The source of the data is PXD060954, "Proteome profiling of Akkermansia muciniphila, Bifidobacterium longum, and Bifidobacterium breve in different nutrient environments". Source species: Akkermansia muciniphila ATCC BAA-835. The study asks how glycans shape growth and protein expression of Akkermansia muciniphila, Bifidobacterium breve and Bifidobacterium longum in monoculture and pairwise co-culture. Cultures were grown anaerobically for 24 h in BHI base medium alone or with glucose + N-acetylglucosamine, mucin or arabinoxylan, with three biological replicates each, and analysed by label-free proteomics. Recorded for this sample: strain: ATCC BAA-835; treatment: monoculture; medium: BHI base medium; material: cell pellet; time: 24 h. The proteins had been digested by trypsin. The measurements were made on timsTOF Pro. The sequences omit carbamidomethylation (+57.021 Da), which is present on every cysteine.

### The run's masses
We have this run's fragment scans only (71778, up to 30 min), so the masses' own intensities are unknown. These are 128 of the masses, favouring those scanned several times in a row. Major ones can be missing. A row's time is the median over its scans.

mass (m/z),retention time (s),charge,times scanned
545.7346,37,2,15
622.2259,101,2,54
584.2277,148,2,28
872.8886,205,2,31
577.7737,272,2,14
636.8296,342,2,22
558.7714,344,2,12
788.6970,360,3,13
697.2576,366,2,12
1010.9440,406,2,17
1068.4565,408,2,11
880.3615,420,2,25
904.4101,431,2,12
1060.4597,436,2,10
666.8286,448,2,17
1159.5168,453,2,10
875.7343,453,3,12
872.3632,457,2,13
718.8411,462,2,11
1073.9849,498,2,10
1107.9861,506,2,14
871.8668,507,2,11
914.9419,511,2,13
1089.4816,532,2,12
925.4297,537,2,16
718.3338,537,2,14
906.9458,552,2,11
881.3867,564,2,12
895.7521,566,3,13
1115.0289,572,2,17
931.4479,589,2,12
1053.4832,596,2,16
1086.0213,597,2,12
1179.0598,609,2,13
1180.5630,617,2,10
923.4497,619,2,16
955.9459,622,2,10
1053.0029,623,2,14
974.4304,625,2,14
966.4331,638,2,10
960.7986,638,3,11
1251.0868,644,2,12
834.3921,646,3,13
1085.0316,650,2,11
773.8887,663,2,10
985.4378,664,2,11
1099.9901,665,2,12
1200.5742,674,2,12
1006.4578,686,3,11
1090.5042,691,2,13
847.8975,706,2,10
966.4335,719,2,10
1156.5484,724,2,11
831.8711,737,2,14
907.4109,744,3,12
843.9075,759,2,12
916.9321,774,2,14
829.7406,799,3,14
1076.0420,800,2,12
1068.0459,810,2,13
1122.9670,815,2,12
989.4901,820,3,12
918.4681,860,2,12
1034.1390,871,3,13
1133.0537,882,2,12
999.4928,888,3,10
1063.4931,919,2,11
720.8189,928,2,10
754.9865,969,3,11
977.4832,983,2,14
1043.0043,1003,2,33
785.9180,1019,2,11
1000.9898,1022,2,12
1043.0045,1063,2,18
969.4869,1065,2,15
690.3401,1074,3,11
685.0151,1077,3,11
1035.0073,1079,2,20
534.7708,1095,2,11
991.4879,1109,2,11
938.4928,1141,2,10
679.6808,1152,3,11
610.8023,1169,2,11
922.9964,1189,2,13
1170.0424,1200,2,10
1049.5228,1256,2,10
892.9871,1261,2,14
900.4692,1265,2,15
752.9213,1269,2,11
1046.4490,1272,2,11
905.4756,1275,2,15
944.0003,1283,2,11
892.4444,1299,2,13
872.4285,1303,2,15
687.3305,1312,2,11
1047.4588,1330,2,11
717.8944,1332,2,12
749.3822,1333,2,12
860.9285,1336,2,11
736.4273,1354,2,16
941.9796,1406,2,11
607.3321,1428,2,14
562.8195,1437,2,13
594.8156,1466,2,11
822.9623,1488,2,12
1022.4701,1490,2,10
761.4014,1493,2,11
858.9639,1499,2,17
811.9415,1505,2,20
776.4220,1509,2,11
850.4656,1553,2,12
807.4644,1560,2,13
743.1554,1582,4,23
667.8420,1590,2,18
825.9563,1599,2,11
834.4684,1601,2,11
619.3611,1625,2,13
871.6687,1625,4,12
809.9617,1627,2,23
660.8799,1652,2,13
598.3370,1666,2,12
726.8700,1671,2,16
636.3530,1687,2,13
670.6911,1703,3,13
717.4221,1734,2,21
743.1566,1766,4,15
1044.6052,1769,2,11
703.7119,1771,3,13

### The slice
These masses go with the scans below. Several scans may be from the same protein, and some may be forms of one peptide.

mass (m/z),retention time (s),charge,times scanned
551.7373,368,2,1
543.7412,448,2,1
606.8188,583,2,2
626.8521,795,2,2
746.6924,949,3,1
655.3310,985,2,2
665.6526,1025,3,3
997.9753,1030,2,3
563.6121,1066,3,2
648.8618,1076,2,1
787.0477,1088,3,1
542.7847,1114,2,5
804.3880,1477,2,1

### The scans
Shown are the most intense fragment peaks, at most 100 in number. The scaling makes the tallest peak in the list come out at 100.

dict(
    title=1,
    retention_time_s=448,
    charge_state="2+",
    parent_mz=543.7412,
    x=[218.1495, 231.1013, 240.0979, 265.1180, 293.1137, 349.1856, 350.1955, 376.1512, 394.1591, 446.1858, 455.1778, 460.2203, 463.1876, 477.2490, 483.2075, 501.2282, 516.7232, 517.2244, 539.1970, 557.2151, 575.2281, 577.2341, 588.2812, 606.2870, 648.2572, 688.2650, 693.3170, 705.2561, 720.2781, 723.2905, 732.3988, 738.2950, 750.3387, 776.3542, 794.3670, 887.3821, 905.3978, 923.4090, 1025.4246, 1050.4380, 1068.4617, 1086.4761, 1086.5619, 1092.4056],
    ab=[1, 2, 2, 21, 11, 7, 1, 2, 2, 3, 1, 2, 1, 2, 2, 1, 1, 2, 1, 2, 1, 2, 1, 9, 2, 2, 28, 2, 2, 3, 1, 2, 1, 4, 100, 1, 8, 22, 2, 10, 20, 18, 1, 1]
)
Peptide call: YETSEQMAK
Match probability: 99%
Fragment ions: y2 (218.1495) | y3 (349.1856) | y4 (477.2490) | y5 (606.2870) | y6 (693.3170) | y7 (794.3670) | y8 (923.4090) | b2 (293.1137) | b3 (394.1591) | b6 (738.2950) | y4-NH3 (460.2203) | y5-H2O (588.2812) | y7-H2O (776.3542) | y8-H2O (905.3978) | b3-H2O (376.1512) | b4-H2O (463.1876) | b6-H2O (720.2781) | a2 (265.1180) | p (1086.4761) | TSEQ internal (446.1858)

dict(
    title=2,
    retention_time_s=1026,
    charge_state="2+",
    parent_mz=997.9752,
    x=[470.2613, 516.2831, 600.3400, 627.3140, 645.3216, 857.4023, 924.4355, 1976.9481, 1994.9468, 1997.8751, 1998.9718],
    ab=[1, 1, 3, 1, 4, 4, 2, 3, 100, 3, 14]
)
Peptide call: FPGLTEPDPSYHGLSYSK
Match probability: 60%
Other candidates: another sequence or form (prob. 40%)
Fragment ions: y17++ (924.4355) | b5 (516.2831) | b6 (645.3216) | b8 (857.4023) | b6-H2O (627.3140) | p (1994.9468)

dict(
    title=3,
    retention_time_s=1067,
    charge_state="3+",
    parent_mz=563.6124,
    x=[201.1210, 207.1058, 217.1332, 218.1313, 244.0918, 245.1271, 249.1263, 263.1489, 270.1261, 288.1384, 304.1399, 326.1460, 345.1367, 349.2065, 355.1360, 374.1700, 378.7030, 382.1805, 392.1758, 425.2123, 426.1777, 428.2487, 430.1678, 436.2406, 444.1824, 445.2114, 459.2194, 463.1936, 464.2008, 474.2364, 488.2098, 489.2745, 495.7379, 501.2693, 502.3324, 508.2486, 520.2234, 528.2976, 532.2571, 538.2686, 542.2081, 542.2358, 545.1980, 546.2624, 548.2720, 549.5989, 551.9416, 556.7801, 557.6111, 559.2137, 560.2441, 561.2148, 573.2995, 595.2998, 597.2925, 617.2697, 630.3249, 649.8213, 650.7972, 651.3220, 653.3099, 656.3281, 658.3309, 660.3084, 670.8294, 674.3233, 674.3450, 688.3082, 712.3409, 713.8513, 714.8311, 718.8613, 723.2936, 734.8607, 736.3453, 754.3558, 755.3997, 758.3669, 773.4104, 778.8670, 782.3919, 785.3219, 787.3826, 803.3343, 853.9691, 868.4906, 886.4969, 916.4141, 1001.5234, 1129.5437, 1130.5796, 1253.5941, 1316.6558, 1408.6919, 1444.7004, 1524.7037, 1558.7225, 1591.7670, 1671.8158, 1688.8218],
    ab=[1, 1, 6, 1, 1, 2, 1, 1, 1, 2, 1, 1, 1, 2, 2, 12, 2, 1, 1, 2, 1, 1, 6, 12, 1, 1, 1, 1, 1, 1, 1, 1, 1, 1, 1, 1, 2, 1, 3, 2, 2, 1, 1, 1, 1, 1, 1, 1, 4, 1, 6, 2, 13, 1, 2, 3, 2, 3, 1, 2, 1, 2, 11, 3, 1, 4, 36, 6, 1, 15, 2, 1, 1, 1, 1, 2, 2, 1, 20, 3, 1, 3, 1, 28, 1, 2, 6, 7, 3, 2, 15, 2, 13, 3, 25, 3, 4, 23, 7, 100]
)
Peptide call: PFEWGADIVTHSTTK
Match probability: 99%
Fragment ions: y3 (349.2065) | y4 (436.2406) | y5 (573.2995) | y6 (674.3450) | y7 (773.4104) | y8 (886.4969) | y9 (1001.5234) | y9++ (501.2693) | y12++ (658.3309) | y13 (1444.7004) | y14 (1591.7670) | b2 (245.1271) | b3 (374.1700) | b4 (560.2441) | b5 (617.2697) | b6 (688.3082) | b7 (803.3343) | b8 (916.4141) | b11 (1253.5941) | y6-H2O (656.3281) | y7-H2O (755.3997) | y7-NH3++ (378.7030) | y8-H2O (868.4906) | y11-NH3++ (556.7801) | y12-NH3++ (649.8213) | y13-H2O++ (713.8513) | y14-H2O++ (787.3826) | b4-H2O (542.2358) | b7-H2O (785.3219) | b13-H2O++ (712.3409) | b14-H2O (1524.7037) | a2 (217.1332) | a4 (532.2571) | a6 (660.3084) | p-H2O+++ (557.6111) | p (1688.8218) | VT internal (201.1210) | GAD internal (244.0918) | THS internal (326.1460) | VTHS internal (425.2123) | WGAD internal (430.1678) | FEW internal (463.1936)

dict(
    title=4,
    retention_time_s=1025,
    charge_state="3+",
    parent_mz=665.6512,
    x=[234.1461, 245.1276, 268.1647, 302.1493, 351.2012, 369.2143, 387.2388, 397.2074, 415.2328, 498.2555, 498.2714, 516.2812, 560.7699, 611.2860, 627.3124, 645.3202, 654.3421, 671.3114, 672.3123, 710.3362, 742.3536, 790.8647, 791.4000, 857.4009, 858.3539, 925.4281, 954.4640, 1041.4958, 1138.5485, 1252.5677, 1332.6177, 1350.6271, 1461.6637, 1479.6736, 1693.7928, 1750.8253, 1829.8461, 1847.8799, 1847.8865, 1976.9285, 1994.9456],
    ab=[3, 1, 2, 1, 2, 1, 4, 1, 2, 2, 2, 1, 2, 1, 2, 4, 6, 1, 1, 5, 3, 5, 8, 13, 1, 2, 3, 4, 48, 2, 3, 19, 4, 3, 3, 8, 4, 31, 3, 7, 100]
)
Peptide call: FPGLTEPDPSYHGLSYSK
Match probability: 99%
Fragment ions: y2 (234.1461) | y3 (397.2074) | y6 (654.3421) | y7 (791.4000) | y10 (1138.5485) | y12 (1350.6271) | y13 (1479.6736) | y14++ (790.8647) | y15 (1693.7928) | y16 (1750.8253) | y17 (1847.8799) | b2 (245.1276) | b3 (302.1493) | b4 (415.2328) | b5 (516.2812) | b6 (645.3202) | b8 (857.4009) | b9 (954.4640) | b10 (1041.4958) | b12++ (671.3114) | y10-H2O++ (560.7699) | y12-H2O (1332.6177) | y13-H2O (1461.6637) | b5-H2O (498.2714) | b6-H2O (627.3124) | a4 (387.2388) | p (1994.9456) | PGL internal (268.1647) | PGLT internal (369.2143) | PGLTE internal (498.2555)

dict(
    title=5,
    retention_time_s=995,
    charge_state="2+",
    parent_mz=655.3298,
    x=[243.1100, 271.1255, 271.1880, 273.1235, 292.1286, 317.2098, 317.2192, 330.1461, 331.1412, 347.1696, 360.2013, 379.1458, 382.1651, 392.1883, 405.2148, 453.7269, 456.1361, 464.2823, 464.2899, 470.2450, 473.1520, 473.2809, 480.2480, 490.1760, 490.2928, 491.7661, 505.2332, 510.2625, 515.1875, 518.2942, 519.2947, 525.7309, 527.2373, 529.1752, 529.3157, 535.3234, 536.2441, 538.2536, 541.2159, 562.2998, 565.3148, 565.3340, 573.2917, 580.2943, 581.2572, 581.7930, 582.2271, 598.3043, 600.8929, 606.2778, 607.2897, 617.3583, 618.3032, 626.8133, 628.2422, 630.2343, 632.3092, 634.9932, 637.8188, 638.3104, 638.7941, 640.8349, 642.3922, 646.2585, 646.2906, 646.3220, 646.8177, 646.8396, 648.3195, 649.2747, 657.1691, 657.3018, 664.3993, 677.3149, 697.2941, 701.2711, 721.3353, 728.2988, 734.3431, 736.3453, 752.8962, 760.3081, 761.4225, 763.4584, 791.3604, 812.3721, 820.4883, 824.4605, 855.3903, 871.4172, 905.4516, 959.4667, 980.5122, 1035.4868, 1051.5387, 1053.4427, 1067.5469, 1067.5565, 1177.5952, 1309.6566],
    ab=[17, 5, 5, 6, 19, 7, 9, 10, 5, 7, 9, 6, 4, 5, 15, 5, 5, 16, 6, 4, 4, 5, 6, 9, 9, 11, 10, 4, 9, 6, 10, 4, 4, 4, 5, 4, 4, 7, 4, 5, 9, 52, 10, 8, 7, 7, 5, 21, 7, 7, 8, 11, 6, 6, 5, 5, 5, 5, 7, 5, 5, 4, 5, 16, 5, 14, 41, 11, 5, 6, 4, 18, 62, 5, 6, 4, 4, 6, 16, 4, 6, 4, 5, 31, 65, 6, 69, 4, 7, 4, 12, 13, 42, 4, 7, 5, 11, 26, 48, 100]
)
Peptide call: GGQSCGVVTFGIK
Match probability: 99%
Fragment ions: y3 (317.2192) | y4 (464.2899) | y5 (565.3340) | y6 (664.3993) | y7 (763.4584) | y8 (820.4883) | y9 (980.5122) | y10 (1067.5565) | y11++ (598.3043) | y12++ (626.8133) | b3 (243.1100) | b4 (330.1461) | b5 (490.1760) | b7 (646.2585) | y11-H2O (1177.5952) | y12-NH3++ (618.3032) | b5-NH3 (473.1520) | b6-H2O (529.1752) | b7-H2O (628.2422) | b8-NH3 (728.2988) | p-H2O++ (646.3220) | p-NH3++ (646.8177) | p (1309.6566)
Further peaks fit a co-eluting peptide: GSFLLGGATSGDAR, 2+, precursor 654.83. Ions: b3 (292.1286) | b4 (405.2148) | y5 (505.2332) | b5 (518.2942) | y7 (677.3149) | y8 (734.3431) | y9 (791.3604)

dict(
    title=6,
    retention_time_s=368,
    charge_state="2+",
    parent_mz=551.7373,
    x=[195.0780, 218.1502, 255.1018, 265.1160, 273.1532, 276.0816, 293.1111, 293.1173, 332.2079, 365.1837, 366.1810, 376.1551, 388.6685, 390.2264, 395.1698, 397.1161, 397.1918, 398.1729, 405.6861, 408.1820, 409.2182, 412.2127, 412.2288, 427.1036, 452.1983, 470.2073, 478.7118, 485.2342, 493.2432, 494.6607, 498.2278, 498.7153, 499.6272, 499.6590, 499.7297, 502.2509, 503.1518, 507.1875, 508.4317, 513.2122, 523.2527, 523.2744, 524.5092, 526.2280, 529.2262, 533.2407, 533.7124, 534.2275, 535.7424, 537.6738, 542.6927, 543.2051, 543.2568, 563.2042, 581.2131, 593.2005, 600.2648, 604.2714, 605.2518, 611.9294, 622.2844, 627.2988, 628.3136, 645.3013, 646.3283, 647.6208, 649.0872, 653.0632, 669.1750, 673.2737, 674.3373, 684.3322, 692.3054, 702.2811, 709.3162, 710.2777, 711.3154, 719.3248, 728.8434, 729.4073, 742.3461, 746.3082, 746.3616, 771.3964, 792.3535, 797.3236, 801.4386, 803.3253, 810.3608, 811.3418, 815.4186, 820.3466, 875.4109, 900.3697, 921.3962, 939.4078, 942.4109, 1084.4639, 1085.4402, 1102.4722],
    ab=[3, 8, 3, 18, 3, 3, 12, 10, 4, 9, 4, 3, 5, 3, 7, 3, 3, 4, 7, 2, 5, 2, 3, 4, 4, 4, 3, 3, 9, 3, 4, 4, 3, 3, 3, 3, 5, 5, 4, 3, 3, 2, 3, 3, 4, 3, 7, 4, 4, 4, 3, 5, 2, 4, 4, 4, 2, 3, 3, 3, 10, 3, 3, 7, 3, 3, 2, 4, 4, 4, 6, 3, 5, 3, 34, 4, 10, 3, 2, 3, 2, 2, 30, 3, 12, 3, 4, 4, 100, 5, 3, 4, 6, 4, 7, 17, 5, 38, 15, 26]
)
Relative to scan 1, this peptide measures about 15.99 Da heavier. The peaks in common include that scan's b2 and y2. Moved by the same mass: that scan's y3 to 365.1837, y4 to 493.2432, y5 to 622.2844, y6 to 709.3162, y7 to 810.3608.
Peptide call: YETSEQM[Oxidation]AK
Match probability: 99%
Fragment ions: y2 (218.1502) | y3 (365.1837) | y4 (493.2432) | y5 (622.2844) | y6 (709.3162) | y7 (810.3608) | y7++ (405.6861) | y8 (939.4078) | y8++ (470.2073) | b2 (293.1111) | y5-H2O (604.2714) | y7-CH4SO (746.3616) | y7-H2O (792.3535) | y8-CH4SO (875.4109) | y8-H2O (921.3962) | a2 (265.1160) | p (1102.4722)

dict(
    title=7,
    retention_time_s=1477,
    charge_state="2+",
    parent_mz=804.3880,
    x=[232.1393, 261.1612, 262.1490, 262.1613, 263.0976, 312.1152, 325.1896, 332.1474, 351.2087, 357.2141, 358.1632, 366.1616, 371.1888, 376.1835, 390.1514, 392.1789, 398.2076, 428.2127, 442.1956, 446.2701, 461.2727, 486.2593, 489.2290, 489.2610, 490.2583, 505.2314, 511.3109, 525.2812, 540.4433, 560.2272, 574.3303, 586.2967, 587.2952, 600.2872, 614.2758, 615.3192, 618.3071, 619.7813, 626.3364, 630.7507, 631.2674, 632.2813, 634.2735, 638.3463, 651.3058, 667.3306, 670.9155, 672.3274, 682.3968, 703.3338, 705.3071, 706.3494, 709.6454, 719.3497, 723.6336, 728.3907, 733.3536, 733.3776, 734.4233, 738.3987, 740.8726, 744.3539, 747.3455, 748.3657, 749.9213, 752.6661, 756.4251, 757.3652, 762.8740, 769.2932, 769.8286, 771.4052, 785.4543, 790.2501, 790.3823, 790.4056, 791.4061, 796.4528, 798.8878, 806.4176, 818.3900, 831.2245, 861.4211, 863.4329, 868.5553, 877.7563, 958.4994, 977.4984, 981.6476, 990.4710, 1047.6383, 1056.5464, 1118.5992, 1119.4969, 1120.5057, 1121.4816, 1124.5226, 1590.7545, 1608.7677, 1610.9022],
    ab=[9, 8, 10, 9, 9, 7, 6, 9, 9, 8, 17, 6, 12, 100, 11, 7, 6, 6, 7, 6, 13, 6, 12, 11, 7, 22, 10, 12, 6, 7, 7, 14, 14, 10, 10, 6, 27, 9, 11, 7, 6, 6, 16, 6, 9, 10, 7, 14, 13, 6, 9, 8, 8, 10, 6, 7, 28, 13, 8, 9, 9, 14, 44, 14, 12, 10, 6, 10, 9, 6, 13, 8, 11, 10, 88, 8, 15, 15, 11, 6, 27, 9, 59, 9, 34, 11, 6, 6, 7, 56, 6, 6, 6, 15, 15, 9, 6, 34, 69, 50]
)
Peptide call: LFDLEEAGFFYTR
Match probability: 99%
Fragment ions: y4 (586.2967) | y5 (733.3776) | y6 (790.3823) | y7 (861.4211) | y8 (990.4710) | y9 (1119.4969) | b2 (261.1612) | b3 (376.1835) | b4 (489.2610) | b5 (618.3071) | b6 (747.3455) | b7 (818.3900) | b5-H2O (600.2872) | a4 (461.2727) | y9 iso1 (1120.5057)

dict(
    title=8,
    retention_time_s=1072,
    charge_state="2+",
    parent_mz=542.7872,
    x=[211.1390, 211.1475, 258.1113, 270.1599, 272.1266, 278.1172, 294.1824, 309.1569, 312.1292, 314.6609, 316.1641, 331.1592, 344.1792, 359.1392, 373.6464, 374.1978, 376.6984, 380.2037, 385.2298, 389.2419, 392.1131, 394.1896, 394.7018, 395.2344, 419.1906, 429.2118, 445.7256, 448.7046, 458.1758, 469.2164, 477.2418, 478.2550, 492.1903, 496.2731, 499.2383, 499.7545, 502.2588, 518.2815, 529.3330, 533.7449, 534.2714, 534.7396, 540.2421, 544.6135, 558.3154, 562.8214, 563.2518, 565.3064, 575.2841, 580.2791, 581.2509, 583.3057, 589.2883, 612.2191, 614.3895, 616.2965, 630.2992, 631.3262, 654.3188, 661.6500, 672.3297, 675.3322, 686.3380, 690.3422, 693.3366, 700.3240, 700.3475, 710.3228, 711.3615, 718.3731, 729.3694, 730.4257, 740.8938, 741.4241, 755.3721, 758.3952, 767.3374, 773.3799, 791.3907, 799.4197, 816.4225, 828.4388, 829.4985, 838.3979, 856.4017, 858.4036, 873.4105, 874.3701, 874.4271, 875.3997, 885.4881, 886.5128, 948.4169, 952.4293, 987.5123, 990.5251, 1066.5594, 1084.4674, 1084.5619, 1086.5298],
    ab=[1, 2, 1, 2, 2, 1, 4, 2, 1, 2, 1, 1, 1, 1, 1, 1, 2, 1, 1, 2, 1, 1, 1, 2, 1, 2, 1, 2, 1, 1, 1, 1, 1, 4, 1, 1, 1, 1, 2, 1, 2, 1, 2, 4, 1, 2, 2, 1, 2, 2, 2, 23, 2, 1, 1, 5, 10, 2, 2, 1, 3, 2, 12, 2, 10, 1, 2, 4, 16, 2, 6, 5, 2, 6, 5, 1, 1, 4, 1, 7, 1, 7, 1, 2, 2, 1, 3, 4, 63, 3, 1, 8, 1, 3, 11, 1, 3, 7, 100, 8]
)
Peptide call: PIYQSTTFK
Match probability: 99%
Fragment ions: y2 (294.1824) | y3 (395.2344) | y4 (496.2731) | y5 (583.3057) | y6 (711.3615) | y7 (874.4271) | y8 (987.5123) | b2 (211.1475) | b4 (502.2588) | b5 (589.2883) | b6 (690.3422) | b7 (791.3907) | y5-H2O (565.3064) | y7-NH3++ (429.2118) | b6-H2O (672.3297) | b7-H2O (773.3799) | p-NH3++ (534.2714) | p (1084.5619)

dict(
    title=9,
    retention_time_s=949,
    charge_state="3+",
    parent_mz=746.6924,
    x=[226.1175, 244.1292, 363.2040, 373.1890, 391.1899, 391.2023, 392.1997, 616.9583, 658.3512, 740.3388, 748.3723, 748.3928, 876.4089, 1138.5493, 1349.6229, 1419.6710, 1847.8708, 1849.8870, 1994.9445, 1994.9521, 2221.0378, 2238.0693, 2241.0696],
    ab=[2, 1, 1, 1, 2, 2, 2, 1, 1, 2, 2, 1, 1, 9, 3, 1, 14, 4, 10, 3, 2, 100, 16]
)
Relative to scan 4, the neutral mass is about 243.12 Da heavier. Shared peaks include scan 4's y10 and y17. Shifted by that mass: scan 4's b4 to 658.3512 (b6 here).
Peptide call: DKFPGLTEPDPSYHGLSYSK
Match probability: 90%
Fragment ions: y10 (1138.5493) | y13++ (740.3388) | y17 (1847.8708) | y18 (1994.9521) | b2 (244.1292) | b3 (391.2023) | b6 (658.3512) | b2-H2O (226.1175) | b3-H2O (373.1890) | a3 (363.2040) | p (2238.0693)

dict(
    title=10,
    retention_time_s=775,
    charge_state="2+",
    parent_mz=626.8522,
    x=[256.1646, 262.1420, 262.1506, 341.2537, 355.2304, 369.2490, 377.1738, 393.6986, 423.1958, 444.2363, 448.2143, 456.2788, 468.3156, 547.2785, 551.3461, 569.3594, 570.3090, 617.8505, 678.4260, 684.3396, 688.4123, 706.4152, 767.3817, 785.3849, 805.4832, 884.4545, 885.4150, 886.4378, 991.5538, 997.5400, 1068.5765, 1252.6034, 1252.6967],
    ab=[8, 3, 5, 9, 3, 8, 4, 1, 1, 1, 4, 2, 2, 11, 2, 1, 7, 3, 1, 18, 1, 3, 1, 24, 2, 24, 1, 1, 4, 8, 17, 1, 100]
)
Peptide call: LAAIVTHVADSR
Match probability: 99%
Fragment ions: y2 (262.1506) | y3 (377.1738) | y4 (448.2143) | y5 (547.2785) | y6 (684.3396) | y7 (785.3849) | y8 (884.4545) | y9 (997.5400) | y10 (1068.5765) | y11++ (570.3090) | b3 (256.1646) | b4 (369.2490) | b5 (468.3156) | b6 (569.3594) | b7 (706.4152) | b8 (805.4832) | b10 (991.5538) | y7-H2O (767.3817) | b6-H2O (551.3461) | b7-H2O (688.4123) | a4 (341.2537) | a7 (678.4260) | p-H2O++ (617.8505) | p (1252.6967) | AAIV internal (355.2304) | HVAD internal (423.1958)

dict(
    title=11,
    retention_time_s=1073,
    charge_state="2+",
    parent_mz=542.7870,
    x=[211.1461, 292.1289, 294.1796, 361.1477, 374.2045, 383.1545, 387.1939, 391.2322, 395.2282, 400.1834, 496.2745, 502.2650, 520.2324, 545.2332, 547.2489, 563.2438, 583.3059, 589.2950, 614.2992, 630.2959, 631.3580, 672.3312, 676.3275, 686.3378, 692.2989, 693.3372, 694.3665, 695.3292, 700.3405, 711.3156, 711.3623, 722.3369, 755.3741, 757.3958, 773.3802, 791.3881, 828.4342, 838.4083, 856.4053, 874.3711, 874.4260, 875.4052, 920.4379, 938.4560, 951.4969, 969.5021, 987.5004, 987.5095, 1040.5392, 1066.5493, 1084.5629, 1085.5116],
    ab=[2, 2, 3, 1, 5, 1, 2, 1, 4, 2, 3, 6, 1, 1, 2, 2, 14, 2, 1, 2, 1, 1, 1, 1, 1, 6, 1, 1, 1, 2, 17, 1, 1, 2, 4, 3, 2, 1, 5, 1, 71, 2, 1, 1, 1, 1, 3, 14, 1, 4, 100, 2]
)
Same precursor as scan 8 and at about the same time. Recurring here: that scan's b7, y2, y3, y4, y5, y6, y7 and y8.
Peptide call: PIYQSTTFK
Match probability: 99%
Fragment ions: y2 (294.1796) | y3 (395.2282) | y4 (496.2745) | y5 (583.3059) | y6 (711.3623) | y7 (874.4260) | y8 (987.5095) | b2 (211.1461) | b3 (374.2045) | b4 (502.2650) | b5 (589.2950) | b7 (791.3881) | b8 (938.4560) | y8-H2O (969.5021) | b6-H2O (672.3312) | b7-H2O (773.3802) | b8-H2O (920.4379) | p (1084.5629) | YQ internal (292.1289)

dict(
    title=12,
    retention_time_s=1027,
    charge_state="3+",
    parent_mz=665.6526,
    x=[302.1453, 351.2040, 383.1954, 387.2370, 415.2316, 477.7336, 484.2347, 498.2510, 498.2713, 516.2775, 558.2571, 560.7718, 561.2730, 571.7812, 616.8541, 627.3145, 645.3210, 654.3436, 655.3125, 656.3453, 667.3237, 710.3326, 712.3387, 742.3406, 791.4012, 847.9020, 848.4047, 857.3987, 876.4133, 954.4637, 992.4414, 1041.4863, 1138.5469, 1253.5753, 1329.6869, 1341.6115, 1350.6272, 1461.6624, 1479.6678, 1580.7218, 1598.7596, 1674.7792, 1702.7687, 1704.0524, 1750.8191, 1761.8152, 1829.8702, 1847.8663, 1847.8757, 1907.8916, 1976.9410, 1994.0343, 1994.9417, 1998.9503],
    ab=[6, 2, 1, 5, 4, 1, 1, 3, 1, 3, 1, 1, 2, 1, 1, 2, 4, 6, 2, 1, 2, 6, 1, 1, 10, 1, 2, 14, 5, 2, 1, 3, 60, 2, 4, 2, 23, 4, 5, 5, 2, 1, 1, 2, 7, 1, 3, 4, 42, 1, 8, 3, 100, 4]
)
Same precursor as scan 4 and at about the same time. Recurring here: scan 4's b10, y6, y7, y10, y12, y13, y16 and y17.
Peptide call: FPGLTEPDPSYHGLSYSK
Match probability: 99%
Fragment ions: y4 (484.2347) | y6 (654.3436) | y7 (791.4012) | y8++ (477.7336) | y10 (1138.5469) | y11 (1253.5753) | y12 (1350.6272) | y13 (1479.6678) | y14 (1580.7218) | y16 (1750.8191) | y17 (1847.8757) | b3 (302.1453) | b4 (415.2316) | b5 (516.2775) | b6 (645.3210) | b8 (857.3987) | b9 (954.4637) | b10 (1041.4863) | b12 (1341.6115) | b15 (1598.7596) | b16 (1761.8152) | y10-H2O++ (560.7718) | y13-H2O (1461.6624) | y17-H2O (1829.8702) | b5-H2O (498.2713) | b6-H2O (627.3145) | a4 (387.2370) | p (1994.9417) | PGLTE internal (498.2510) | PSYHGL internal (655.3125)

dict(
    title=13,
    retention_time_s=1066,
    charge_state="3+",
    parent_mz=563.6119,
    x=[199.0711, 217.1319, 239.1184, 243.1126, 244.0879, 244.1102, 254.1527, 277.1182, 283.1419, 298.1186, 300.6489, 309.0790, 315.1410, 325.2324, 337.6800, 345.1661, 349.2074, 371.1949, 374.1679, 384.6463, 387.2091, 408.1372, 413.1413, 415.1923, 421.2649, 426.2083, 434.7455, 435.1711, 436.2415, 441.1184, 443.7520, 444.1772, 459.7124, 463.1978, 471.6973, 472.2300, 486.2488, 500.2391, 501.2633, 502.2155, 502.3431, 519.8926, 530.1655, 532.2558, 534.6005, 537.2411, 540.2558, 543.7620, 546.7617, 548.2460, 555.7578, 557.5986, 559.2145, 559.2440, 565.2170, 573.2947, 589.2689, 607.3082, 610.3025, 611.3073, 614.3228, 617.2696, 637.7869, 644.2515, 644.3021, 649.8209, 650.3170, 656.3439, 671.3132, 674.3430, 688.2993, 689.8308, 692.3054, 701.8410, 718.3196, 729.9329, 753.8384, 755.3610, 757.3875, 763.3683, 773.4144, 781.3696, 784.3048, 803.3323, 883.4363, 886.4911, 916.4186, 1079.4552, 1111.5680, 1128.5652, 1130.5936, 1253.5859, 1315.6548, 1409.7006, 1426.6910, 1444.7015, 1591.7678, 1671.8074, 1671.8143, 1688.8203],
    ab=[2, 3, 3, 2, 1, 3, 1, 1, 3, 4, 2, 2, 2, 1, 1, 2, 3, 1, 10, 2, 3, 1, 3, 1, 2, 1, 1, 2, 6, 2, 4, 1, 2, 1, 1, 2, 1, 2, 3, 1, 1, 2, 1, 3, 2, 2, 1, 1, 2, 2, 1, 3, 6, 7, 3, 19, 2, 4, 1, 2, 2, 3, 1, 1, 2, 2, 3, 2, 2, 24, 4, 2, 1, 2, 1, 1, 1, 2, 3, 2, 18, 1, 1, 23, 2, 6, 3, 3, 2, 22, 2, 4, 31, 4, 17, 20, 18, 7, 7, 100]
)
Same precursor as scan 3 and at about the same time. Shared peaks include that scan's y4, y5, y6, y7, y8, y9++, y13 and y14.
Peptide call: PFEWGADIVTHSTTK
Match probability: 99%
Fragment ions: y3 (349.2074) | y4 (436.2415) | y5 (573.2947) | y6 (674.3430) | y6++ (337.6800) | y7 (773.4144) | y7++ (387.2091) | y8 (886.4911) | y8++ (443.7520) | y9++ (501.2633) | y12 (1315.6548) | y13 (1444.7015) | y14 (1591.7678) | b3 (374.1679) | b5 (617.2696) | b6 (688.2993) | b7 (803.3323) | b8 (916.4186) | b11 (1253.5859) | y6-H2O (656.3439) | y8-H2O++ (434.7455) | y11-H2O (1111.5680) | y12-NH3++ (649.8209) | y13-H2O (1426.6910) | a2 (217.1319) | p (1688.8203) | FE internal (277.1182) | WGA internal (315.1410) | FEW internal (463.1978) | y12-NH3++ iso1 (650.3170)

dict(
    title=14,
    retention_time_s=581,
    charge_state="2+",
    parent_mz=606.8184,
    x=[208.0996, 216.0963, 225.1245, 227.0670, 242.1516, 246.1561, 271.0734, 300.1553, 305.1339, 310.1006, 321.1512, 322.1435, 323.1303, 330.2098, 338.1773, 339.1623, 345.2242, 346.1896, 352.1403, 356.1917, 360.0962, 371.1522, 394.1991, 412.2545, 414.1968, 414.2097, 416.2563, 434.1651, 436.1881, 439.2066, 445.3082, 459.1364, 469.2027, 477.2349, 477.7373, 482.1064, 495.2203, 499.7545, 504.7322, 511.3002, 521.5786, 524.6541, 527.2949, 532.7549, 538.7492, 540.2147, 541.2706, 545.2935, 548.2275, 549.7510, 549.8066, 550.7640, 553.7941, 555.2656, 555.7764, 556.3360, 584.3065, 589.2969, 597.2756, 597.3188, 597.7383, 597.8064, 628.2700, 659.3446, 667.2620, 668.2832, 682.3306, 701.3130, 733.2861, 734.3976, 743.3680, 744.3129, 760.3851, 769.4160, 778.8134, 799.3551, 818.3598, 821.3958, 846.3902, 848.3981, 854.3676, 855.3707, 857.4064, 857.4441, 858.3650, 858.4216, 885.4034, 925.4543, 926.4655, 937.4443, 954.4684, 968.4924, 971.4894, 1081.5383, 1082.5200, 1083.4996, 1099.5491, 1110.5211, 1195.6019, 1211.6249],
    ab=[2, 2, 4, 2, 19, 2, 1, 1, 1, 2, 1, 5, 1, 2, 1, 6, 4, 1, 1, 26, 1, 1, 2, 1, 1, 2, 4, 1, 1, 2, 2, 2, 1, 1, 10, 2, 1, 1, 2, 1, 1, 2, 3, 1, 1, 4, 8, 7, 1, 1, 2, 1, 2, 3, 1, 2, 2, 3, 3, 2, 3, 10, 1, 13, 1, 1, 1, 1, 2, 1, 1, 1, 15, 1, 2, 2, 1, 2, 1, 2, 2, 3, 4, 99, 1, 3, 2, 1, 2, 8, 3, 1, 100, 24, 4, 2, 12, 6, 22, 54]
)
Peptide call: LQNPTNEAVAR
Match probability: 99%
Fragment ions: y2 (246.1561) | y3 (345.2242) | y4 (416.2563) | y5 (545.2935) | y6 (659.3446) | y7 (760.3851) | y8 (857.4441) | y9 (971.4894) | y10 (1099.5491) | b2 (242.1516) | b3 (356.1917) | y5-H2O (527.2949) | y7-NH3 (743.3680) | y9-NH3 (954.4684) | y9-H2O++ (477.2349) | y9-NH3++ (477.7373) | y10-H2O (1081.5383) | y10-NH3 (1082.5200) | y10-H2O++ (541.2706) | b2-NH3 (225.1245) | b3-H2O (338.1773) | b3-NH3 (339.1623) | p-H2O++ (597.8064) | TN internal (216.0963) | EAV internal (300.1553) | NEAV internal (414.1968)

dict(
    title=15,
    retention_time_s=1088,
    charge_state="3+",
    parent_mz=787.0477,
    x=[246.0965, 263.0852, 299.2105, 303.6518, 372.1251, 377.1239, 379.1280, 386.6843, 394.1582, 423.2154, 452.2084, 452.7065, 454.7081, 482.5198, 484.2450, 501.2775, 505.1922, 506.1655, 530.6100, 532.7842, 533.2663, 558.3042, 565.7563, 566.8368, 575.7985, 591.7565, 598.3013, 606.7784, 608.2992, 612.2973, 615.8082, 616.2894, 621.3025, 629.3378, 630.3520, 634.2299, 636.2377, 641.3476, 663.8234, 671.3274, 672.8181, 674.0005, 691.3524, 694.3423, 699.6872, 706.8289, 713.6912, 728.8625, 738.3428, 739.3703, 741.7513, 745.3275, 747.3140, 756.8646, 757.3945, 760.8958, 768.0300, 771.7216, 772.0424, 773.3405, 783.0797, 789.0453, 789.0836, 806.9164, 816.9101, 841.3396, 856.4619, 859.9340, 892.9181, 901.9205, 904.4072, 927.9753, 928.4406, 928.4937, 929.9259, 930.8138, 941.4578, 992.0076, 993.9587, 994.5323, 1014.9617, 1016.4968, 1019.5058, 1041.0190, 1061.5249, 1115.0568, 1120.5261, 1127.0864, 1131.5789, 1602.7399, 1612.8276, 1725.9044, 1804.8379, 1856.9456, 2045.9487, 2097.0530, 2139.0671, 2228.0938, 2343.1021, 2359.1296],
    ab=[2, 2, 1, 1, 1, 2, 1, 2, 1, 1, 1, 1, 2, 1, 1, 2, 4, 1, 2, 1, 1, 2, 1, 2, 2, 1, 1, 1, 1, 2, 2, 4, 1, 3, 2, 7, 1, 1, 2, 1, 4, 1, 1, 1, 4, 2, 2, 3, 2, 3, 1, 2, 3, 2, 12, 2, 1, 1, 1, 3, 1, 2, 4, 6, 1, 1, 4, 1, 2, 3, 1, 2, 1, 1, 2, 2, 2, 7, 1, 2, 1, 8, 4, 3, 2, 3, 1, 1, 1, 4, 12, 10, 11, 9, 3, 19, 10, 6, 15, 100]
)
Peptide call: MMNQELRPETLCVQAGWAPK
Match probability: 99%
Fragment ions: y4 (501.2775) | y5 (558.3042) | y6 (629.3378) | y7 (757.3945) | y8 (856.4619) | y9 (1016.4968) | y11++ (615.8082) | y13++ (728.8625) | y14 (1612.8276) | y14++ (806.9164) | y15 (1725.9044) | y16++ (927.9753) | y17++ (992.0076) | y18 (2097.0530) | y18+++ (699.6872) | y19 (2228.0938) | b2 (263.0852) | b3 (377.1239) | b4 (505.1922) | b5 (634.2299) | b6 (747.3140) | b7++ (452.2084) | b13 (1602.7399) | b16++ (929.9259) | y12-H2O++ (671.3274) | b10-H2O++ (606.7784) | b11-NH3++ (663.8234) | b15-NH3++ (892.9181) | p (2359.1296) | b7++ iso1 (452.7065)

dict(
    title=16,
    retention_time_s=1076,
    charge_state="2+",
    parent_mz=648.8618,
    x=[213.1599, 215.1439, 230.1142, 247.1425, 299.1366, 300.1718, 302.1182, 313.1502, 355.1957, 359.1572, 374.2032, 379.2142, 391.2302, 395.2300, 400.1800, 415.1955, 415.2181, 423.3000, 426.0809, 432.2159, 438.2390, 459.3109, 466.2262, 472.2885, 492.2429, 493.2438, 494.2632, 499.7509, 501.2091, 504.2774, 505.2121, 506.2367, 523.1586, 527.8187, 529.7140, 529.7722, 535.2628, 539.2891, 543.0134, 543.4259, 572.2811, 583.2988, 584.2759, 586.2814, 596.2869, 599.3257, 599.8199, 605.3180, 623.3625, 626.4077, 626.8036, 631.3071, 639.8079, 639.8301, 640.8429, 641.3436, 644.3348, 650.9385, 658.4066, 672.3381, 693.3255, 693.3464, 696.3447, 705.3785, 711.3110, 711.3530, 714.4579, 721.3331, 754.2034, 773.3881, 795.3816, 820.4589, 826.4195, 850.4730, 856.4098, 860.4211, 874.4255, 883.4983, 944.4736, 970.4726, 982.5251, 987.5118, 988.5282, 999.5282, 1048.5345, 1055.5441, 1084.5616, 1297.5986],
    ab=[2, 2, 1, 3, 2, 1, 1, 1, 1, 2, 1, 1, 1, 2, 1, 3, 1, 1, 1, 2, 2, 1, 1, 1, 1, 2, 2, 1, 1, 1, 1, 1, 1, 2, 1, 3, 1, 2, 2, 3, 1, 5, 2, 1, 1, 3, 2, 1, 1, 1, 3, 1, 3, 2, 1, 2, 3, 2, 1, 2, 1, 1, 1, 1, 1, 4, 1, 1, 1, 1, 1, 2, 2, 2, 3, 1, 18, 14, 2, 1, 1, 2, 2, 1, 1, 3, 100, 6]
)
Relative to scan 8, the neutral mass is about 212.15 Da heavier. Recurring here: that scan's y3, y5, y6, y7 and y8. Shifted by that mass: scan 8's b2 to 423.3000 (b4 here).
Peptide call: VLPIYQSTTFK
Match probability: 99%
Fragment ions: y3 (395.2300) | y5 (583.2988) | y6 (711.3530) | y7 (874.4255) | y8 (987.5118) | y8++ (494.2632) | y9 (1084.5616) | y10++ (599.3257) | b2 (213.1599) | b4 (423.3000) | y6-H2O (693.3464) | y7-H2O (856.4098) | y8-NH3 (970.4726) | PIY internal (374.2032) | IYQS internal (492.2429)

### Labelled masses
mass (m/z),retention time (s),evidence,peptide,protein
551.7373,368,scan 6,YETSEQM[Oxidation]AK,O-acetylhomoserine/O-acetylserine sulfhydrylase (B2UQ89)
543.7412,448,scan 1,YETSEQMAK,O-acetylhomoserine/O-acetylserine sulfhydrylase (B2UQ89)
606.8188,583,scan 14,LQNPTNEAVAR,O-acetylhomoserine/O-acetylserine sulfhydrylase (B2UQ89)
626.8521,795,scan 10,LAAIVTHVADSR,O-acetylhomoserine/O-acetylserine sulfhydrylase (B2UQ89)
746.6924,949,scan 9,DKFPGLTEPDPSYHGLSYSK,O-acetylhomoserine/O-acetylserine sulfhydrylase (B2UQ89)
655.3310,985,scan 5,GGQSCGVVTFGIK,O-acetylhomoserine/O-acetylserine sulfhydrylase (B2UQ89)
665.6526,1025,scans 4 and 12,FPGLTEPDPSYHGLSYSK,O-acetylhomoserine/O-acetylserine sulfhydrylase (B2UQ89)
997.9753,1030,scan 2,FPGLTEPDPSYHGLSYSK (uncertain),"O-acetylhomoserine/O-acetylserine sulfhydrylase (B2UQ89), if the peptide is right"
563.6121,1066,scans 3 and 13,PFEWGADIVTHSTTK,O-acetylhomoserine/O-acetylserine sulfhydrylase (B2UQ89)
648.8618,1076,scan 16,VLPIYQSTTFK,O-acetylhomoserine/O-acetylserine sulfhydrylase (B2UQ89)
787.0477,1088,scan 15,MMNQELRPETLCVQAGWAPK,O-acetylhomoserine/O-acetylserine sulfhydrylase (B2UQ89)
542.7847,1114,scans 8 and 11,PIYQSTTFK,O-acetylhomoserine/O-acetylserine sulfhydrylase (B2UQ89)
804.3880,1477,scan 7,LFDLEEAGFFYTR,O-acetylhomoserine/O-acetylserine sulfhydrylase (B2UQ89)

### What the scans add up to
- Scans 1, 3, 4, 5, 6, 7, 8, 9, 10, 11, 12, 13, 14, 15 and 16: 11 peptides of O-acetylhomoserine/O-acetylserine sulfhydrylase (Amuc_0790, B2UQ89). These scans cover residues 4-23, 29-72, 198-212, 238-257, 342-354 and 369-380 of its 433 residues. Scan 2 may belong here too.